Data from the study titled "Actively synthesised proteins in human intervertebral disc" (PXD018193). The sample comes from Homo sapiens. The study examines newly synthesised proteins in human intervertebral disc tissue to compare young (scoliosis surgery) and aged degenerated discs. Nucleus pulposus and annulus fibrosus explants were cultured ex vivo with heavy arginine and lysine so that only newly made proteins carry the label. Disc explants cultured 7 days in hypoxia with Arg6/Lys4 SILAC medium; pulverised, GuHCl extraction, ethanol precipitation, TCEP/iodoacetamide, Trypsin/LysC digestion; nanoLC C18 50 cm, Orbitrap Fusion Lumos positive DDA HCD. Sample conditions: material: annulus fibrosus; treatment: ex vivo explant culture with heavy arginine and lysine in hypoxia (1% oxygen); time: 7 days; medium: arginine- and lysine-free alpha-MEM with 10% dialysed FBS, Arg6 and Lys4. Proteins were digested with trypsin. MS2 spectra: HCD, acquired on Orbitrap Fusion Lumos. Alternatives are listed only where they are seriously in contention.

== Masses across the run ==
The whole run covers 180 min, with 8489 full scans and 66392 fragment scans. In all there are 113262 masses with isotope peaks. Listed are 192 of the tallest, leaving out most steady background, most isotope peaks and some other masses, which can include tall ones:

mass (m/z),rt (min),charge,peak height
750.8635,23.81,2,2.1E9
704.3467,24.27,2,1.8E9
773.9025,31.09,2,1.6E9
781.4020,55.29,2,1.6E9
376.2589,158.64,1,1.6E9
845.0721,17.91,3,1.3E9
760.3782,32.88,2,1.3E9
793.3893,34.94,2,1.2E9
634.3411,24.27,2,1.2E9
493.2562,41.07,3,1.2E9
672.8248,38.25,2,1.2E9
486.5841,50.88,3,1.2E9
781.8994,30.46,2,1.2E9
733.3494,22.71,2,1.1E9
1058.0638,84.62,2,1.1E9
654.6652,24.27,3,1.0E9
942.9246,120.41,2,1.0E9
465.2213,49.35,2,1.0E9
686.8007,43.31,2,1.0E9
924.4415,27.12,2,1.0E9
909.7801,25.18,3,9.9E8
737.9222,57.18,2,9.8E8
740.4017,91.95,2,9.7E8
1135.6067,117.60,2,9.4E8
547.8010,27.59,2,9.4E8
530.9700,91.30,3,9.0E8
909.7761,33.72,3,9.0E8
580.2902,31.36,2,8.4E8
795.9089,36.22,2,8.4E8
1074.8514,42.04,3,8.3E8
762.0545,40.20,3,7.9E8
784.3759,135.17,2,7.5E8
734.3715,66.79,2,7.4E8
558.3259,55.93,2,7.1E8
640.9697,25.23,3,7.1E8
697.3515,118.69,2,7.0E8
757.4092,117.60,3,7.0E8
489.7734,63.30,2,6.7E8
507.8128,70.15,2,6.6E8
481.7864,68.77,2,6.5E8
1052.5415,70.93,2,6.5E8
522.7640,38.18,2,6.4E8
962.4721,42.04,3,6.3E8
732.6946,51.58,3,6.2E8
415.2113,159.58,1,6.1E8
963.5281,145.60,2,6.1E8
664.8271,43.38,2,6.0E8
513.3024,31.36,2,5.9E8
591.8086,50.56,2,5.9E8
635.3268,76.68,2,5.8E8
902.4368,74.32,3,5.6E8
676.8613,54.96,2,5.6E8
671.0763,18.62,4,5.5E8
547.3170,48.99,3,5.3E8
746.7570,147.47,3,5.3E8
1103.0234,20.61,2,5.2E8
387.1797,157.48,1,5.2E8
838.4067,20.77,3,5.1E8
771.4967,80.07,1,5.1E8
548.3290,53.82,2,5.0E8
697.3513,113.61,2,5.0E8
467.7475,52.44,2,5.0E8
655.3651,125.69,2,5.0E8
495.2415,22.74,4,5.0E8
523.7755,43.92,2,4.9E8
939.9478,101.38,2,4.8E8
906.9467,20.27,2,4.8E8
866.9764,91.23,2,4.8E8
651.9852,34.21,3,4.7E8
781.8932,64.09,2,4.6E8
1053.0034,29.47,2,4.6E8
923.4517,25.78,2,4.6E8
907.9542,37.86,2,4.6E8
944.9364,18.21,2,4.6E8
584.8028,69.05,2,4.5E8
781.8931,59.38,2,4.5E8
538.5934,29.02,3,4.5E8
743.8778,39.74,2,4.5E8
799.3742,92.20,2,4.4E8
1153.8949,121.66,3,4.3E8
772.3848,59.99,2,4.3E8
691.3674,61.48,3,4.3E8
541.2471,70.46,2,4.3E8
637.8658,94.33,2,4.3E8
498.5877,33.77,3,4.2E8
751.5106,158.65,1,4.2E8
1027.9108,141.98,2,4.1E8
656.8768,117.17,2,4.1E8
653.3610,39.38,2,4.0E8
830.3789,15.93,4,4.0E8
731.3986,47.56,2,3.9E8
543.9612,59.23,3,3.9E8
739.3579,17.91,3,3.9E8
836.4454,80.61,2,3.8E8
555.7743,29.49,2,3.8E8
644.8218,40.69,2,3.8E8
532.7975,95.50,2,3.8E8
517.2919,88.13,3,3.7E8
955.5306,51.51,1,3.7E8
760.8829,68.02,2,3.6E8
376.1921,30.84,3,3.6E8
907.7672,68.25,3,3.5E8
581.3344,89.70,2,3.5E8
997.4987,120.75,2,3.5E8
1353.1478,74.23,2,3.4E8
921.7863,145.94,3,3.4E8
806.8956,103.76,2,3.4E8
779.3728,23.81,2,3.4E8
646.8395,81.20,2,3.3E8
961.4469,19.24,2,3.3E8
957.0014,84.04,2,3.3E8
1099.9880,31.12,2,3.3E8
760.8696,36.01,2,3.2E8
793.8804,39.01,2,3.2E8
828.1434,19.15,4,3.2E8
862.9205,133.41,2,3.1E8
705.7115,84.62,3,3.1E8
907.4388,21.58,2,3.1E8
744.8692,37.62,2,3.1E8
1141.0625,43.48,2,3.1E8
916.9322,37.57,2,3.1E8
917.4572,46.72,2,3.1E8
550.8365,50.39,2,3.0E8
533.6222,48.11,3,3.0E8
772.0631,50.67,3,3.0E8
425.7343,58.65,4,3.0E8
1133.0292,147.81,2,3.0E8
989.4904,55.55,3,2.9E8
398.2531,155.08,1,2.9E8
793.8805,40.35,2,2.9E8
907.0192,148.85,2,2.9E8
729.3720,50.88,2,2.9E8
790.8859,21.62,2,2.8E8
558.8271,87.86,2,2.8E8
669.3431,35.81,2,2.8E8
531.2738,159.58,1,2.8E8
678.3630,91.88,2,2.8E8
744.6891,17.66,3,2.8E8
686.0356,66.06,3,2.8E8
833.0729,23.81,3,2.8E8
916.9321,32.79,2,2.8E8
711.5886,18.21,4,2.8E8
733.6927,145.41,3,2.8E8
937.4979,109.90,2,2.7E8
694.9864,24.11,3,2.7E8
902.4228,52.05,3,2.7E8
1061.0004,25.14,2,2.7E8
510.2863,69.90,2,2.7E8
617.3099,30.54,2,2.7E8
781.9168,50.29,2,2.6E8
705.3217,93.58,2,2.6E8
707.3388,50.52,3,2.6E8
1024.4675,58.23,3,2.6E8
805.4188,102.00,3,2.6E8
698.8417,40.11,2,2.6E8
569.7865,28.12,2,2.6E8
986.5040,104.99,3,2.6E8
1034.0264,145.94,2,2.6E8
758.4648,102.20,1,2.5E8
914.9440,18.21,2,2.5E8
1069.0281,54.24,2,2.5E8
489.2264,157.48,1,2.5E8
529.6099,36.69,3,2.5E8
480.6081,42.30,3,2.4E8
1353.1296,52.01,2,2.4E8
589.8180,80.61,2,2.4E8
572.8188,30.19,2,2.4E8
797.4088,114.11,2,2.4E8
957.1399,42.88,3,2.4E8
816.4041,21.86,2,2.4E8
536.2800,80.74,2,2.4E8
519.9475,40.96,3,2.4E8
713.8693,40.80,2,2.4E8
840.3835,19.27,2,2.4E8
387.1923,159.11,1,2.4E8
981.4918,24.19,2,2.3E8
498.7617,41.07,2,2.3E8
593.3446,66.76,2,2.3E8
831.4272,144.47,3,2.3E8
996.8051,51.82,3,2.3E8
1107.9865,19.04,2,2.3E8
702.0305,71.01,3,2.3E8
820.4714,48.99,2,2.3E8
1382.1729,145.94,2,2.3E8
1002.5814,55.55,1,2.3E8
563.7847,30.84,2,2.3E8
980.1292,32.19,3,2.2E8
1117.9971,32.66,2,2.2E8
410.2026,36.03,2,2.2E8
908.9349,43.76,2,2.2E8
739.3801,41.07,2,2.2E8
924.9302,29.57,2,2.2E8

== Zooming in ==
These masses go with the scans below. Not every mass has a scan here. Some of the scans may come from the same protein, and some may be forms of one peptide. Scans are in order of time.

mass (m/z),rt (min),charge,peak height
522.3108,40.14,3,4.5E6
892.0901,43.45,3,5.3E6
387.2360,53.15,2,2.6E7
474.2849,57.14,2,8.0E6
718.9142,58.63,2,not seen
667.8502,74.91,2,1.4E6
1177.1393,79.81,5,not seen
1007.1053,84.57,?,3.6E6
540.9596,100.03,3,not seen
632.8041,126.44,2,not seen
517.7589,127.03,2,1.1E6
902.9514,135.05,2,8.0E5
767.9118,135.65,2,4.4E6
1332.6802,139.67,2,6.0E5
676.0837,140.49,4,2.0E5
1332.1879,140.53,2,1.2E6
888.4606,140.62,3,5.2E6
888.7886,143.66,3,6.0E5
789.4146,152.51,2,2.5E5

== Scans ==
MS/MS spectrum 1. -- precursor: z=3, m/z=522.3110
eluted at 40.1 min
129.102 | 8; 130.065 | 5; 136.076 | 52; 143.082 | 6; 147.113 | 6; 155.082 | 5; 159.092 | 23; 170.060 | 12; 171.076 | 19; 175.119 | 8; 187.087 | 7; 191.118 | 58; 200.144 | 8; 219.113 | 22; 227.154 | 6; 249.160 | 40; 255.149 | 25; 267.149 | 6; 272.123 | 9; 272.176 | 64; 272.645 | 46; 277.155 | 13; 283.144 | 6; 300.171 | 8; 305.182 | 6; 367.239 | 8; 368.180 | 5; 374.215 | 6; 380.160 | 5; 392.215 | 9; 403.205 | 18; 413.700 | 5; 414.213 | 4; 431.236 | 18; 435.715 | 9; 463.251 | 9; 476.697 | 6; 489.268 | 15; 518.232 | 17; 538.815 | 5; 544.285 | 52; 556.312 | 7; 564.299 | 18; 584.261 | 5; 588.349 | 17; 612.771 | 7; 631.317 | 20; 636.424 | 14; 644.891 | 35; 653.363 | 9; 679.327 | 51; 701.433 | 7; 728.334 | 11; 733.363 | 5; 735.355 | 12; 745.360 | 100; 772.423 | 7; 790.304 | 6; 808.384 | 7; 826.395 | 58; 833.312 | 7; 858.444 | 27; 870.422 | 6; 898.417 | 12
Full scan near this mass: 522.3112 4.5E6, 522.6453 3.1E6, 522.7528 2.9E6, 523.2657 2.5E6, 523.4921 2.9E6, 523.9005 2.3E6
Fragment assignments: 147.113 y1 +K; 556.312 y5; 653.363 y6 +P; 538.815 y10++; 588.349 y11++ +V; 644.891 y12++ +I; 701.433 y13++ +L; 277.155 b2 +YL; 129.102 y1-H2O; 249.160 a2; 136.076 Y immonium
ID: YLIVVRPAPPPSQK
Probability: 0.99
Probably mixed in: WINLDNNR, charge 2, m/z 522.76; its peaks: 175.119 y1; 300.171 b2; 403.205 y3; 414.213 b3; 518.232 y4; 631.317 y5; 745.360 y6; 858.444 y7

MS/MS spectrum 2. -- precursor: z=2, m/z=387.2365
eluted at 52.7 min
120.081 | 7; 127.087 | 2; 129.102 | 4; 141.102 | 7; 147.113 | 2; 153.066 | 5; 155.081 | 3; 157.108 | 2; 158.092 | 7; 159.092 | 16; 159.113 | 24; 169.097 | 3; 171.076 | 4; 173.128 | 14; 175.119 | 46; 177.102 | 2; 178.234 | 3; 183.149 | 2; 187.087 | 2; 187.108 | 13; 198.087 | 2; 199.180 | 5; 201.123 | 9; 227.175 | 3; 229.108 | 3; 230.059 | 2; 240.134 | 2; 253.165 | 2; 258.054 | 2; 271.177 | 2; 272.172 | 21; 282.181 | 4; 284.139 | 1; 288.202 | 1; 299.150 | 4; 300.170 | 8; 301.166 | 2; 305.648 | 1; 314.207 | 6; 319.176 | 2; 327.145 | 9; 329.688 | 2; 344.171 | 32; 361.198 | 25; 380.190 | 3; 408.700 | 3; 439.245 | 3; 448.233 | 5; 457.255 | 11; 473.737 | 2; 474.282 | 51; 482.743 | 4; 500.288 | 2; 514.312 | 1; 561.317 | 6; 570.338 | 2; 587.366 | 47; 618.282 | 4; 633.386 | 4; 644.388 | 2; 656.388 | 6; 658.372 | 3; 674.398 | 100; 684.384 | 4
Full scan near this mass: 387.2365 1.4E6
Fragment assignments: 147.113 y1 +K; 587.366 y5; 674.398 y6 +S; 187.108 b2 +VS; 457.255 b4 +RN; 570.338 b5 +L; 129.102 y1-H2O; 656.388 y6-H2O; 169.097 b2-H2O; 439.245 b4-H2O; 159.113 a2
ID: VSRNLGK
Probability: 0.60
Also possible: VSLKGNR - 0.10

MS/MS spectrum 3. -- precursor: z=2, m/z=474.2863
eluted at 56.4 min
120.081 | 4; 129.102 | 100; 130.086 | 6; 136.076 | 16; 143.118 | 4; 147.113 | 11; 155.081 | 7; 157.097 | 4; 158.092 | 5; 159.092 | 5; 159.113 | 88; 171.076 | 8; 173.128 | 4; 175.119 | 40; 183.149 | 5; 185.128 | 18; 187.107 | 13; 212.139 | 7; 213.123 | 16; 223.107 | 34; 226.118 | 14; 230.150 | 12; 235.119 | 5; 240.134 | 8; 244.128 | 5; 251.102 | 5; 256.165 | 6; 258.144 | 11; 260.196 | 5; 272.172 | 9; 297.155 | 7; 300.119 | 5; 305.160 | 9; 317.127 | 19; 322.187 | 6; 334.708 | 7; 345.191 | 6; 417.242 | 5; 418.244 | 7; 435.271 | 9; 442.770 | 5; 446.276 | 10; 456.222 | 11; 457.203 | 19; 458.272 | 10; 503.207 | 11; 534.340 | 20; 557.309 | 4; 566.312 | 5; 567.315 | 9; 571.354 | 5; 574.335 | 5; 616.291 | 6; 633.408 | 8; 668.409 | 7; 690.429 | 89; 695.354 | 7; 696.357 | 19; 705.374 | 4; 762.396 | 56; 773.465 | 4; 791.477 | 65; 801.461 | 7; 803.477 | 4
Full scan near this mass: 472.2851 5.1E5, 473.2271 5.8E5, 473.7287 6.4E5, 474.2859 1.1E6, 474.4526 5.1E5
Fragment assignments: 175.119 y1 +R; 322.187 y2 +F; 435.271 y3 +L; 534.340 y4 +V; 633.408 y5 +V; 690.429 y6 +G; 791.477 y7 +T; 157.097 b1 +(cam)-V; 258.144 b2 +T; 158.092 y1-NH3; 305.160 y2-NH3; 418.244 y3-NH3; 240.134 b2-H2O; 297.155 b3-H2O; 129.102 a1; 230.150 a2; 256.165 internal GVV; 120.081 F immonium
ID: (cam)-VTGVVLFR
Probability: 0.85

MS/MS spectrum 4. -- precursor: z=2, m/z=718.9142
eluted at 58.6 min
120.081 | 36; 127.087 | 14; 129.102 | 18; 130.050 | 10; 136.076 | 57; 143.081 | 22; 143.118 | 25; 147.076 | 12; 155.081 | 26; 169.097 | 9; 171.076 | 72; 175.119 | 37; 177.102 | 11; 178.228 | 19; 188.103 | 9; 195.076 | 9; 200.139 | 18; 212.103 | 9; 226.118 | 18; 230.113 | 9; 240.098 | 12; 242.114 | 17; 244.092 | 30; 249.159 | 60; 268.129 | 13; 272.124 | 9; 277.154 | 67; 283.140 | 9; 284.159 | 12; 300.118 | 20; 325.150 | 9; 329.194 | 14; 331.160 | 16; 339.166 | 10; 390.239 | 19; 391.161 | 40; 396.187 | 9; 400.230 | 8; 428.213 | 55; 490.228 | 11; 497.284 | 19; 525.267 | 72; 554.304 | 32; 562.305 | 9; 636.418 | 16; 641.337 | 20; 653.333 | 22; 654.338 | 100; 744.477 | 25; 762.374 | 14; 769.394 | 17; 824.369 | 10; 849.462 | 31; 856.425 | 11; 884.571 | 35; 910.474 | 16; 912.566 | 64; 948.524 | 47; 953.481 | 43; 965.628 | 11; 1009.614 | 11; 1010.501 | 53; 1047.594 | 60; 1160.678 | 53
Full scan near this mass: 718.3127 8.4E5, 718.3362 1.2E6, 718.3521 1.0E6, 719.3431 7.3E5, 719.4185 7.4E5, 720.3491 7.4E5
Compared with scan 1, the neutral mass is about 128.10 Da lighter. Shared peaks include that scan's b2. Shifted by that mass: scan 1's y5 to 428.213 (y4 here), y6 to 525.267 (y5 here).
Fragment assignments: 147.076 y1 +Q; 331.160 y3 +PS; 428.213 y4 +P; 525.267 y5 +P; 849.462 y8 +RPA; 948.524 y9 +V; 1047.594 y10 +V; 1160.678 y11 +I; 277.154 b2 +YL; 390.239 b3 +I; 744.477 b6 +VVR; 912.566 b8 +PA; 1009.614 b9 +P; 130.050 y1-NH3; 249.159 a2; 884.571 a8; 136.076 Y immonium
ID: YLIVVRPAPPPSQ
Probability: 0.99

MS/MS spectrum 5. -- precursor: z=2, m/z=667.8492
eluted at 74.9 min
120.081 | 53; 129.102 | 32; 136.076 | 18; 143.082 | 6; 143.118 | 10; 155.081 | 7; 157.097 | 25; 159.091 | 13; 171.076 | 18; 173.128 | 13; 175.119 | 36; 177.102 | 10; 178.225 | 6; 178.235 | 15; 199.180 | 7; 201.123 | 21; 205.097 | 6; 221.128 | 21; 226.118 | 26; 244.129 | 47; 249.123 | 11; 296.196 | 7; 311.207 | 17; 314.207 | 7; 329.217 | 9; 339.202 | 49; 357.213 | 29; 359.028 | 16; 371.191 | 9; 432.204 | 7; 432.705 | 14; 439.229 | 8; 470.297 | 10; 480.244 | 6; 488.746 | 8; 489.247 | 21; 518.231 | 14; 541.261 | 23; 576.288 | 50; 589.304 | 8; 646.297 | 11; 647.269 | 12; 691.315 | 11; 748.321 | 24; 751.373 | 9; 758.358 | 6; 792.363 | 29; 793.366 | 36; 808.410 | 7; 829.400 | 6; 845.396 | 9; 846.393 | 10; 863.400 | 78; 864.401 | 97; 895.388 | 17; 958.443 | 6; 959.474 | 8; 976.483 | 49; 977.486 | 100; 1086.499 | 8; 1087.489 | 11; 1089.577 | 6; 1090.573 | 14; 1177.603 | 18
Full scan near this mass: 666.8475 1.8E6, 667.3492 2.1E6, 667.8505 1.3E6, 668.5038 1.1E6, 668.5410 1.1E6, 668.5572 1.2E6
Fragment assignments: 175.119 y1 +R; 863.400 y7; 432.204 y7++; 976.483 y8 +L; 488.746 y8++; 1089.577 y9 +L; 244.129 b2 +DK; 357.213 b3 +L; 470.297 b4 +L; 845.396 y7-H2O; 226.118 b2-H2O; 339.202 b3-H2O; 329.217 a3; 432.705 y7++ 13C; 489.247 y8++ 13C; 846.393 y7-H2O 13C; 864.401 y7 13C; 977.486 y8 13C; 1090.573 y9 13C
ID: DKLLKDAVC(cam)DR isolated at M+2
Probability: 0.35

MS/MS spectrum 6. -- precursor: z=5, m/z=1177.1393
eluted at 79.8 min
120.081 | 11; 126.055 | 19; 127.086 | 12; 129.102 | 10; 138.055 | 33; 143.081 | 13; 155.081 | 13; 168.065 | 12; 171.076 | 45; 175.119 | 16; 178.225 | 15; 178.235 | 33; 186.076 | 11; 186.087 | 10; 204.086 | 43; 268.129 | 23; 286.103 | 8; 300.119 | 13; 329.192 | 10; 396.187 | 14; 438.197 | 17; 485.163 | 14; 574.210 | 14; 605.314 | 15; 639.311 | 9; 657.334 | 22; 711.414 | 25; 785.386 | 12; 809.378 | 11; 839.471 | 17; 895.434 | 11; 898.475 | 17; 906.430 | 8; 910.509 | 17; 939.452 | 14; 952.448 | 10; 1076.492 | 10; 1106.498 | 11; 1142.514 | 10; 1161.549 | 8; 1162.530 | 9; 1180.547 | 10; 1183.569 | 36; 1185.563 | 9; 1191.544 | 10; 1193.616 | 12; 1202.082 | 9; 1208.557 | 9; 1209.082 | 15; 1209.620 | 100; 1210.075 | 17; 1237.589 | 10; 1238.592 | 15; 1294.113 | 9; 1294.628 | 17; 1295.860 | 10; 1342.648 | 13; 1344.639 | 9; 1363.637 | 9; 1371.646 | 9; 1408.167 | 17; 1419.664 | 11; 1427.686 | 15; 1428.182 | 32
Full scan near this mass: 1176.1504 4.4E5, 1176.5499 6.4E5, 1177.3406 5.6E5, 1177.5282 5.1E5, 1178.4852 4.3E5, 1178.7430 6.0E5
Fragment assignments: none
ID: unidentified

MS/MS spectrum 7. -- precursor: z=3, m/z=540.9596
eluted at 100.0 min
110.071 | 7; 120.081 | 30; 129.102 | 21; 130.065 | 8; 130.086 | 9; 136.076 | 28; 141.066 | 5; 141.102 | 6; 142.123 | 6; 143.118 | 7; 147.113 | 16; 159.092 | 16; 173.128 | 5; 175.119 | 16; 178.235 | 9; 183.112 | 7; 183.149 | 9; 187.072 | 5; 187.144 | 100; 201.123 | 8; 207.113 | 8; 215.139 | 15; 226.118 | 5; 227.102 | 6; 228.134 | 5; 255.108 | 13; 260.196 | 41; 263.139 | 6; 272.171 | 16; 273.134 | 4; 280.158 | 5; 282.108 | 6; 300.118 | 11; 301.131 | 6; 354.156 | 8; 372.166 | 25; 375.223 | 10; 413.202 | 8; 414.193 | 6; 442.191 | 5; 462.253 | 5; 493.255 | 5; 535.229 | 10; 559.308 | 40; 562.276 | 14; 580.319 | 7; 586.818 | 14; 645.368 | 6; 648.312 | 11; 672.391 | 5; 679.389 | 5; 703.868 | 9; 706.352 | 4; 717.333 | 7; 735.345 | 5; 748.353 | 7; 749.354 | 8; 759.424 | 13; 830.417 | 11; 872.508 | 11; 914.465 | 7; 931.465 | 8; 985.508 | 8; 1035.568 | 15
Fragment assignments: 147.113 y1 +K; 260.196 y2 +L; 375.223 y3 +N(deam); 462.253 y4 +S; 559.308 y5 +P; 280.158 y5++; 672.391 y6 +L; 759.424 y7 +S; 872.508 y8 +L; 1035.568 y9 +Y; 586.818 y10++ +H; 703.868 y12++ +SF; 215.139 b2 +TI; 749.354 b6; 129.102 y1-H2O; 130.086 y1-NH3; 931.465 b8-H2O; 187.144 a2; 173.128 internal IS-CO; 183.112 internal IS-H2O; 201.123 internal IS; 273.134 internal HY-CO; 282.108 internal PSN(deam)-H2O; 300.118 internal PSN(deam); 301.131 internal HY; 354.156 internal SFH-H2O; 372.166 internal SFH; 413.202 internal LPSN(deam); 535.229 internal SFHY; 110.071 H immonium; 120.081 F immonium; 136.076 Y immonium
ID: TISFHYLSLPSN(deam)LK
Probability: 0.99

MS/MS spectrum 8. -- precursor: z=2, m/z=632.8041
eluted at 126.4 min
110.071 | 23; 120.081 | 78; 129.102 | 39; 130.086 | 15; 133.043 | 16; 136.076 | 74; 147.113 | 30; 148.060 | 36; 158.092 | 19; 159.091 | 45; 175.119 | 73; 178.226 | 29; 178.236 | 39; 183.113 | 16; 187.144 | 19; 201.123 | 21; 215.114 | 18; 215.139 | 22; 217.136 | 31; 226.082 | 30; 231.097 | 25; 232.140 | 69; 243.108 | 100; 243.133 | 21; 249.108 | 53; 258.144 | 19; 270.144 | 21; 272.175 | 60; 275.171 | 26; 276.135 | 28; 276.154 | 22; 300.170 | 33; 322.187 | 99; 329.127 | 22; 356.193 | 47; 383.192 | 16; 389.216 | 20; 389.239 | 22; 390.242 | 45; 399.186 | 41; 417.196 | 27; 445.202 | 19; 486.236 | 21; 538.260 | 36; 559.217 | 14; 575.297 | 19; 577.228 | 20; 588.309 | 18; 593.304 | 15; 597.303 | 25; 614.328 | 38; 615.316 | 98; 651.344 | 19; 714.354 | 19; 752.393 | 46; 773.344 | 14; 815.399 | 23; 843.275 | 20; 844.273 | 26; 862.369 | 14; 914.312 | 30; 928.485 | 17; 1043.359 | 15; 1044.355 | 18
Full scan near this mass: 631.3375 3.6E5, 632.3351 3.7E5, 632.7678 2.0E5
Fragment assignments: 148.060 y1 +E; 249.108 y2 +T; 417.196 y4 +PA; 577.228 y5 +C(cam); 300.170 b2 +WI; 575.297 b4 +FQ; 231.097 y2-H2O; 399.186 y4-H2O; 559.217 y5-H2O; 272.175 a2; 270.144 internal PAT; 329.127 internal C(cam)PA; 389.216 internal IFQ; 120.081 F immonium; 133.043 C(cam) immonium; 159.091 W immonium
ID: WIFQIC(cam)PATE
Probability: 0.99

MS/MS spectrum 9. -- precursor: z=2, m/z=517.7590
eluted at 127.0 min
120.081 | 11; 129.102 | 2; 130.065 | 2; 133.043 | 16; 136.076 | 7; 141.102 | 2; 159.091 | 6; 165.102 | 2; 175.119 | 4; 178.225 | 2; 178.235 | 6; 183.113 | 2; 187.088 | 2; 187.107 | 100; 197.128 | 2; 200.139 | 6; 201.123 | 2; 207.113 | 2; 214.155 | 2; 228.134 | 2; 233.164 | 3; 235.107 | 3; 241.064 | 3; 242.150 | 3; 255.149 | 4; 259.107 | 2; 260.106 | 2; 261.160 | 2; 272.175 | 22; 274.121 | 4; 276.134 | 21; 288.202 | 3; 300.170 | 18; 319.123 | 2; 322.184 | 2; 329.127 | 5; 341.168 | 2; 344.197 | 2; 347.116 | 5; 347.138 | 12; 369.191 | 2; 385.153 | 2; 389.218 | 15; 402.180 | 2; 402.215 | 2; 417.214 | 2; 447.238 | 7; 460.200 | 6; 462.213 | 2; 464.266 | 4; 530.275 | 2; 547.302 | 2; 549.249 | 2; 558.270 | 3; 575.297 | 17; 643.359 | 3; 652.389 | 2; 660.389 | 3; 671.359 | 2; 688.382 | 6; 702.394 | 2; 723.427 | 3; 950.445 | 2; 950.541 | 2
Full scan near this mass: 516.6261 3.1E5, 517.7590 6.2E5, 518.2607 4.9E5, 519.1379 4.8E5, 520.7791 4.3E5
Against scan 8, this peptide measures about 230.09 Da lighter. Shared peaks include scan 8's b2 and b4. Shifted by that mass: that scan's y4 to 187.107 (y2 here), y5 to 347.138 (y3 here).
Fragment assignments: 187.107 y2 +PA; 347.138 y3 +C(cam); 300.170 b2 +WI; 447.238 b3 +F; 575.297 b4 +Q; 688.382 b5 +I; 329.127 y3-H2O; 558.270 b4-NH3; 671.359 b5-NH3; 272.175 a2; 547.302 a4; 660.389 a5; 214.155 internal QI-CO; 233.164 internal IF-CO; 242.150 internal QI; 261.160 internal IF; 274.121 internal IC(cam); 276.134 internal FQ; 389.218 internal IFQ; 402.180 internal QIC(cam); 549.249 internal FQIC(cam); 120.081 F immonium; 133.043 C(cam) immonium; 159.091 W immonium
ID: WIFQIC(cam)PA
Probability: 0.95

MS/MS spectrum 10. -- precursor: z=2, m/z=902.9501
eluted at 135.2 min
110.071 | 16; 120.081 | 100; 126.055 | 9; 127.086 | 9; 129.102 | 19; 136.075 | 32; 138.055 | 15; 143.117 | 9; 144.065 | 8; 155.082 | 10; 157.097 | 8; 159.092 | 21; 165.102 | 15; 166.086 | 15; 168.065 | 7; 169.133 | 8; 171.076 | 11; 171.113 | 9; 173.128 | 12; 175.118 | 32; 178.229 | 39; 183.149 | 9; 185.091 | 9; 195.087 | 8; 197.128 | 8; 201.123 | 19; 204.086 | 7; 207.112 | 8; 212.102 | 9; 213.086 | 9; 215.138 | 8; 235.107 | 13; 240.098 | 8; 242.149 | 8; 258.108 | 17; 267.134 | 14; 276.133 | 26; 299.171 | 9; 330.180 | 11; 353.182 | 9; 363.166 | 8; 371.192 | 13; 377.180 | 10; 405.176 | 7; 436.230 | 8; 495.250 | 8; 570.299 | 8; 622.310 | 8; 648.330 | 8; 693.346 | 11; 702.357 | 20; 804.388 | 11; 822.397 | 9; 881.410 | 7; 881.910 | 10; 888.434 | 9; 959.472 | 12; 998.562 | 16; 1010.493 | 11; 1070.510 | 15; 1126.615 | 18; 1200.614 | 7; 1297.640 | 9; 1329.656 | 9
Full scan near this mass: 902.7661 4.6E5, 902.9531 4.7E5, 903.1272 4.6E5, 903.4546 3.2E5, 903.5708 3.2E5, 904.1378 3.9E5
Fragment assignments: 166.086 y1 +F; 267.134 y2 +T; 702.357 y6; 888.434 y7 +W; 959.472 y8 +A; 1200.614 y10 +LQ; 1329.656 y11 +E; 201.123 b2 +LS; 1297.640 b11; 377.180 y3-H2O; 1070.510 y9-NH3; 330.180 b3-H2O; 173.128 a2; 299.171 internal GLQ; 353.182 internal QEL-H2O; 363.166 internal SFQ; 371.192 internal QEL; 405.176 internal FQE; 436.230 internal HGLQ; 110.071 H immonium; 120.081 F immonium; 159.092 W immonium
ID: LSFQELQAWHGLQTF
Probability: 0.99

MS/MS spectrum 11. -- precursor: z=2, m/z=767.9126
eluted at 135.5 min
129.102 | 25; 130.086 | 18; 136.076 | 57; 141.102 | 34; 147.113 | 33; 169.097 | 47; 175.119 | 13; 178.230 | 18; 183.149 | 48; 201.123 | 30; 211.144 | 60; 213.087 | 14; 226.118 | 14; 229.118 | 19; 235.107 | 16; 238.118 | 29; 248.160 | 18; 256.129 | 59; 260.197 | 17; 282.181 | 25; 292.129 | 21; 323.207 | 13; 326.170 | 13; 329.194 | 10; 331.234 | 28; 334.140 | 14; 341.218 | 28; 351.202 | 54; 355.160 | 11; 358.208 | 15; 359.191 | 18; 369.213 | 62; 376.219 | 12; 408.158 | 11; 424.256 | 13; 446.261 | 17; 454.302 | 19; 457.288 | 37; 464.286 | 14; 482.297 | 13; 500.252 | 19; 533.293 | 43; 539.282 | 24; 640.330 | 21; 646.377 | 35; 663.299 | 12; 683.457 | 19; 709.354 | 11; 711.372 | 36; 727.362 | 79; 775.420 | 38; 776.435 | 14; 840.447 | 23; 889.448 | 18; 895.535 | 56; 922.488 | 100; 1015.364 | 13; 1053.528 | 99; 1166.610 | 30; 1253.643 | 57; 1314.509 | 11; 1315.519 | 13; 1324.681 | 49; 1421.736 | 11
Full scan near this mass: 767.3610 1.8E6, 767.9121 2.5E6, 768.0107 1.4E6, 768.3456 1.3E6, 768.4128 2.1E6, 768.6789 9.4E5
Fragment assignments: 147.113 y1 +K; 260.197 y2 +L; 331.234 y3 +A; 446.261 y4 +D; 533.293 y5 +S; 646.377 y6 +I; 775.420 y7 +E; 922.488 y8 +F; 1053.528 y9 +M; 1166.610 y10 +L; 1253.643 y11 +S; 1324.681 y12 +A; 1421.736 y13 +P; 711.372 y13++; 211.144 b2 +LP; 282.181 b3 +A; 369.213 b4 +S; 482.297 b5 +L; 889.448 b8 +MFE; 129.102 y1-H2O; 130.086 y1-NH3; 351.202 b4-H2O; 464.286 b5-H2O; 183.149 a2; 341.218 a4; 454.302 a5; 141.102 internal PA-CO; 169.097 internal PA; 201.123 internal SL; 238.118 internal PAS-H2O; 256.129 internal PAS; 408.158 internal MFE; 500.252 internal PASLM
ID: LPASLMFEISDALK
Probability: 0.99

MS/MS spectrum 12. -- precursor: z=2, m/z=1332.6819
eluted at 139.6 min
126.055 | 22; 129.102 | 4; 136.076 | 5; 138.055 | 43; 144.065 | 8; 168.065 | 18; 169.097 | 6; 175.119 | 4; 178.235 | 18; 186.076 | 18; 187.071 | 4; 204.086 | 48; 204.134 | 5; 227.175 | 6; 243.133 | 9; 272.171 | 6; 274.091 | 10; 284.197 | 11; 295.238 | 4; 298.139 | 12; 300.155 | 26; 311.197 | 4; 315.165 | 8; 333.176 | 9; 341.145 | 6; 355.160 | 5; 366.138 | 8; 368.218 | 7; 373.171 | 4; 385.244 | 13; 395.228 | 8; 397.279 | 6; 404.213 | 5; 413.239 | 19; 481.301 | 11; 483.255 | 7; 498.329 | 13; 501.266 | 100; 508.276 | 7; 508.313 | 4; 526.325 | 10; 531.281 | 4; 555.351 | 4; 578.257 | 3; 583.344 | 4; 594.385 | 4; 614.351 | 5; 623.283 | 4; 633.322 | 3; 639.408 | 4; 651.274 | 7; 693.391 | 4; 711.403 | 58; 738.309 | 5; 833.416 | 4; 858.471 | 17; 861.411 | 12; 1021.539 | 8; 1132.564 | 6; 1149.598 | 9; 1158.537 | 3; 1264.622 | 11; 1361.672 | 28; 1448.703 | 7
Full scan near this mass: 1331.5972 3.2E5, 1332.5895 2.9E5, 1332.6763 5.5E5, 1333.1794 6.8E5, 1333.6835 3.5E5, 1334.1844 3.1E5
Fragment assignments: 204.134 y2 +GK; 333.176 y3 +E; 404.213 y4 +A; 501.266 y5 +P; 614.351 y6 +L; 711.403 y7 +P; 858.471 y8 +F; 1021.539 y9 +Y; 1149.598 y10 +Q; 1264.622 y11 +N(deam); 1361.672 y12 +P; 1448.703 y13 +S; 243.133 b2 +LE; 300.155 b3 +G; 413.239 b4 +L; 526.325 b5 +L; 639.408 b6 +L; 129.102 y1-H2O; 315.165 y3-H2O; 483.255 y5-H2O; 693.391 y7-H2O; 1132.564 y10-NH3; 395.228 b4-H2O; 508.313 b5-H2O; 385.244 a4; 498.329 a5; 169.097 internal PA; 187.071 internal EG; 227.175 internal LL; 284.197 internal GLL; 298.139 internal PAE; 341.145 internal PN(deam)Q; 355.160 internal PAEG; 397.279 internal GLLL; 508.276 internal PLPAE; 651.274 internal PN(deam)QYF; 136.076 Y immonium
ID: LEGLLLGYGSNVSPN(deam)QYFPLPAEGK
Probability: 0.98

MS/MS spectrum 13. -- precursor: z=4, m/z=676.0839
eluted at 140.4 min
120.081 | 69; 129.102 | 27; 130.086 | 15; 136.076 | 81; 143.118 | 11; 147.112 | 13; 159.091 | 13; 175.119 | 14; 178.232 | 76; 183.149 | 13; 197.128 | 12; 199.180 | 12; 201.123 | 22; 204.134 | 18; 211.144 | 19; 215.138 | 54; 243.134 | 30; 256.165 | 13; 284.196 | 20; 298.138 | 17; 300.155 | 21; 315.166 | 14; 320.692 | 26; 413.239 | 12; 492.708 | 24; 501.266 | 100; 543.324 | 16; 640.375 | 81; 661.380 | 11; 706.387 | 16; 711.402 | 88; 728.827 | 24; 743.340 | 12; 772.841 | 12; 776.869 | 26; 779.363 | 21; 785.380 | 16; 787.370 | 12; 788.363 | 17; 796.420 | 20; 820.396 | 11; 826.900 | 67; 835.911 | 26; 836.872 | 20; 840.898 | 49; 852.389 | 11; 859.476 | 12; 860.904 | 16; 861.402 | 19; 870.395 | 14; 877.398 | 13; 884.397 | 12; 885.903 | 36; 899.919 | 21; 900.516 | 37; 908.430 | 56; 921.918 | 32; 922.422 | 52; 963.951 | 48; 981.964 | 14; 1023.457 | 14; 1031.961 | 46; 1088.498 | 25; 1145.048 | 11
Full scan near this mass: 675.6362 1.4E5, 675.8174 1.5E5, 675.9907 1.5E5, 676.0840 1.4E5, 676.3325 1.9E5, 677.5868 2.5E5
Fragment assignments: none
ID: unknown

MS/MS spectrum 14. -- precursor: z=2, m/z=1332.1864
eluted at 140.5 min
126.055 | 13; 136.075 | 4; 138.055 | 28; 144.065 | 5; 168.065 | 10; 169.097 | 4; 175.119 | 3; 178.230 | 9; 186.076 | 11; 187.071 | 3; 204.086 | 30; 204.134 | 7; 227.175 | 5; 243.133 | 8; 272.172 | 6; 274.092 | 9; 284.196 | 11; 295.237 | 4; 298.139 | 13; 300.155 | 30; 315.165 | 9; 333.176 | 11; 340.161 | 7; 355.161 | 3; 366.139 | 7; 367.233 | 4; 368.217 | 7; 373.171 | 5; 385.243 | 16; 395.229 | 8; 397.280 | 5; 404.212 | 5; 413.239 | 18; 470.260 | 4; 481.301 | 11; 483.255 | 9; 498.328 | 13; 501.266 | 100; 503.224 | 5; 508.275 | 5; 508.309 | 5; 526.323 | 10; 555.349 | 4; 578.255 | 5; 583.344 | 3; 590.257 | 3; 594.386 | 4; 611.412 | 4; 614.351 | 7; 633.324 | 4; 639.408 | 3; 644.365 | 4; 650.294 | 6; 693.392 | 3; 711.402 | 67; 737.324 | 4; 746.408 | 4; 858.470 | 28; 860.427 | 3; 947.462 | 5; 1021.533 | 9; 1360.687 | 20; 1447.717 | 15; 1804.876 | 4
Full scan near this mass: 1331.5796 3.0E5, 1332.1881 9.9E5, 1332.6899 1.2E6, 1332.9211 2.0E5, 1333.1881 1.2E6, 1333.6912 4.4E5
Against scan 12, the neutral mass is about 0.99 Da lighter. Recurring here: that scan's y2, y3, y4, y5, y6, y7, y8 and y9. Shifted by that mass: that scan's y12 to 1360.687, y13 to 1447.717.
Fragment assignments: 204.134 y2 +GK; 333.176 y3 +E; 404.212 y4 +A; 501.266 y5 +P; 614.351 y6 +L; 711.402 y7 +P; 858.470 y8 +F; 1021.533 y9 +Y; 1360.687 y12 +PNQ; 1447.717 y13 +S; 1804.876 y17; 243.133 b2 +LE; 300.155 b3 +G; 413.239 b4 +L; 526.323 b5 +L; 639.408 b6 +L; 315.165 y3-H2O; 483.255 y5-H2O; 693.392 y7-H2O; 395.229 b4-H2O; 508.309 b5-H2O; 385.243 a4; 498.328 a5; 611.412 a6; 169.097 internal PA; 187.071 internal EG; 227.175 internal LL; 284.196 internal GLL; 298.139 internal PAE; 340.161 internal PNQ; 355.161 internal PAEG; 397.280 internal GLLL; 503.224 internal PNQY; 508.275 internal PLPAE; 650.294 internal PNQYF; 136.075 Y immonium
ID: LEGLLLGYGSNVSPNQYFPLPAEGK
Probability: 0.99

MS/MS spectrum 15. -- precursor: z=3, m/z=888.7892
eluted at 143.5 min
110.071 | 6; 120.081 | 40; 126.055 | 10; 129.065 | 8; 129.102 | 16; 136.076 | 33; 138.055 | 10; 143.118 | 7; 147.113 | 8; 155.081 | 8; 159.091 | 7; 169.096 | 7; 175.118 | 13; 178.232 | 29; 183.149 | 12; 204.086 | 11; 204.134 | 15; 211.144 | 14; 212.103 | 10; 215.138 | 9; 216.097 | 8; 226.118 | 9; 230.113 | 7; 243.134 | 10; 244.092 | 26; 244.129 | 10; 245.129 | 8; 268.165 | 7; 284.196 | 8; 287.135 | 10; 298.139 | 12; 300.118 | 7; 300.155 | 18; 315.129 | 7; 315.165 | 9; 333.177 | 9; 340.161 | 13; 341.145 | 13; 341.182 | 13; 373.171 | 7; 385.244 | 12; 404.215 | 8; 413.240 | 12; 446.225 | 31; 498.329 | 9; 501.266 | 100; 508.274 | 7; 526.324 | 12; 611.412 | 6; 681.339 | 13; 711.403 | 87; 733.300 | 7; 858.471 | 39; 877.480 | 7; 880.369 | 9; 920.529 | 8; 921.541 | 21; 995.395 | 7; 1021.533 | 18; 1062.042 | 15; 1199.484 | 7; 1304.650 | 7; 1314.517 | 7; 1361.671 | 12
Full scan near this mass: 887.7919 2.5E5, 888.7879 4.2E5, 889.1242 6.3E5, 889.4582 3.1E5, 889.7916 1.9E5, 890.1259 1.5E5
Same neutral mass as scan 12, at another charge, but 4 min later. Recurring here: scan 12's y2, y3, y4, y5, y7, y8, y9 and y12.
Fragment assignments: 147.113 y1 +K; 204.134 y2 +G; 333.177 y3 +E; 404.215 y4 +A; 501.266 y5 +P; 711.403 y7 +PL; 858.471 y8 +F; 1021.533 y9 +Y; 1361.671 y12 +PN(deam)Q; 681.339 y12++; 243.134 b2 +LE; 300.155 b3 +G; 413.240 b4 +L; 526.324 b5 +L; 129.102 y1-H2O; 315.165 y3-H2O; 215.138 a2; 385.244 a4; 498.329 a5; 169.096 internal PA; 183.149 internal PL-CO; 211.144 internal PL; 216.097 internal N(deam)Q-CO; 244.092 internal N(deam)Q; 245.129 internal FP; 284.196 internal GLL; 298.139 internal PAE; 300.118 internal SPN(deam); 341.145 internal PN(deam)Q; 508.274 internal PLPAE; 120.081 F immonium; 136.076 Y immonium
ID: LEGLLLGYGSNVSPN(deam)QYFPLPAEGK
Probability: 0.70
Also possible: LEGLLLGYGSNVSPNQ(deam)YFPLPAEGK - 0.25

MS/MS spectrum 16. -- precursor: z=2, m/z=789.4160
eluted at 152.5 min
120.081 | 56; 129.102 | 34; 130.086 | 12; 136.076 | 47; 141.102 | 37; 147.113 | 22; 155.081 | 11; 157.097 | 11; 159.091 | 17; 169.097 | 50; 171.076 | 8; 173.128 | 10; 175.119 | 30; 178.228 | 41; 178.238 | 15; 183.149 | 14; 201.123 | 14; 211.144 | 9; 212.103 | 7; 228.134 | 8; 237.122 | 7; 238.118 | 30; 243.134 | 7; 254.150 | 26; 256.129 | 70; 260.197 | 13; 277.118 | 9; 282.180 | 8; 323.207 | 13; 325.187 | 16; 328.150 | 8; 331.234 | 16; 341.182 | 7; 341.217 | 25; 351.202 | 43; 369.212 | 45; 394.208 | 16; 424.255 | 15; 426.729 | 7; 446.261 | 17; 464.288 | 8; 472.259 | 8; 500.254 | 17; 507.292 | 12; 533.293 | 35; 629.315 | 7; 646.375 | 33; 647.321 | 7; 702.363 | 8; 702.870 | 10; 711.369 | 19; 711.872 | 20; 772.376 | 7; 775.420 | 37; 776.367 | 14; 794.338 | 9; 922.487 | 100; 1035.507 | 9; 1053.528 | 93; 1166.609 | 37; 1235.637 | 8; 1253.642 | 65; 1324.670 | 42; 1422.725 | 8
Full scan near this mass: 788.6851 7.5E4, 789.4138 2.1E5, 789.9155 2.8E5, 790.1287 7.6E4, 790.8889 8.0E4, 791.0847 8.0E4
Against scan 11, this peptide measures about 43.01 Da heavier. Shared peaks include that scan's y6, y7, y8, y9, y10, y11, y12 and y13++. Shifted by that mass: scan 11's b2 to 254.150, b3 to 325.187.
Fragment assignments: 147.113 y1 +K; 260.197 y2 +L; 331.234 y3 +A; 446.261 y4 +D; 533.293 y5 +S; 646.375 y6 +I; 775.420 y7 +E; 922.487 y8 +F; 1053.528 y9 +M; 1166.609 y10 +L; 1253.642 y11 +S; 1324.670 y12 +A; 711.369 y13++ +P; 157.097 b1 +(carb)-L; 254.150 b2 +P; 325.187 b3 +A; 130.086 y1-NH3; 1235.637 y11-H2O; 702.363 y13-H2O++; 394.208 b4-H2O; 507.292 b5-H2O; 129.102 a1; 141.102 internal PA-CO; 169.097 internal PA; 173.128 internal SL-CO; 201.123 internal SL; 238.118 internal PAS-H2O; 243.134 internal EI; 256.129 internal PAS; 277.118 internal FE; 369.212 internal PASL; 500.254 internal PASLM; 647.321 internal PASLMF; 120.081 F immonium; 702.870 y13-H2O++ 13C; 711.872 y13++ 13C
ID: (carb)-LPASLMFEISDALK
Probability: 0.80

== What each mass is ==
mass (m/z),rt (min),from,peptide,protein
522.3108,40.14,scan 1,YLIVVRPAPPPSQK,ABI3BP
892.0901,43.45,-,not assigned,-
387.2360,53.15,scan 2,VSRNLGK (uncertain),"ALB, if the peptide is right"
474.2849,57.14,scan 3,(cam)-VTGVVLFR,SOD3
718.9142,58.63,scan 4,YLIVVRPAPPPSQ,ABI3BP
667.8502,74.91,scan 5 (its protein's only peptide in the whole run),DKLLKDAVC(cam)DR isolated at M+2 (only a guess),"PAX3, if the peptide is right (rests on one peptide)"
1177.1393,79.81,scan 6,not assigned,-
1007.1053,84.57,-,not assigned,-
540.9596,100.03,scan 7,TISFHYLSLPSN(deam)LK,FBLN7
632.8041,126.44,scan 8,WIFQIC(cam)PATE,ABI3BP
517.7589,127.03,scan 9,WIFQIC(cam)PA,ABI3BP
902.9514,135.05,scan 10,LSFQELQAWHGLQTF,SEMA3B
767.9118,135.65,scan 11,LPASLMFEISDALK,ABI3BP
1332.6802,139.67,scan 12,LEGLLLGYGSNVSPN(deam)QYFPLPAEGK,ABI3BP
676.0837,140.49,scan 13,not assigned,-
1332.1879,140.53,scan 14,LEGLLLGYGSNVSPNQYFPLPAEGK,ABI3BP
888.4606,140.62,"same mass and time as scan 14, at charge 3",LEGLLLGYGSNVSPNQYFPLPAEGK,ABI3BP
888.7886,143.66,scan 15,LEGLLLGYGSNVSPN(deam)QYFPLPAEGK (site uncertain),ABI3BP
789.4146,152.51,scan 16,(carb)-LPASLMFEISDALK (uncertain),"ABI3BP, if the peptide is right"

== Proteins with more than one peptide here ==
- Scans 1, 4, 8, 9, 11, 12, 14 and 15: 6 peptides of Target of Nesh-SH3 (ABI3BP, Q7Z7G0). These scans cover residues 56-80, 92-105, 169-178 and 287-300 of its 1068 residues. Scan 16 may belong here too.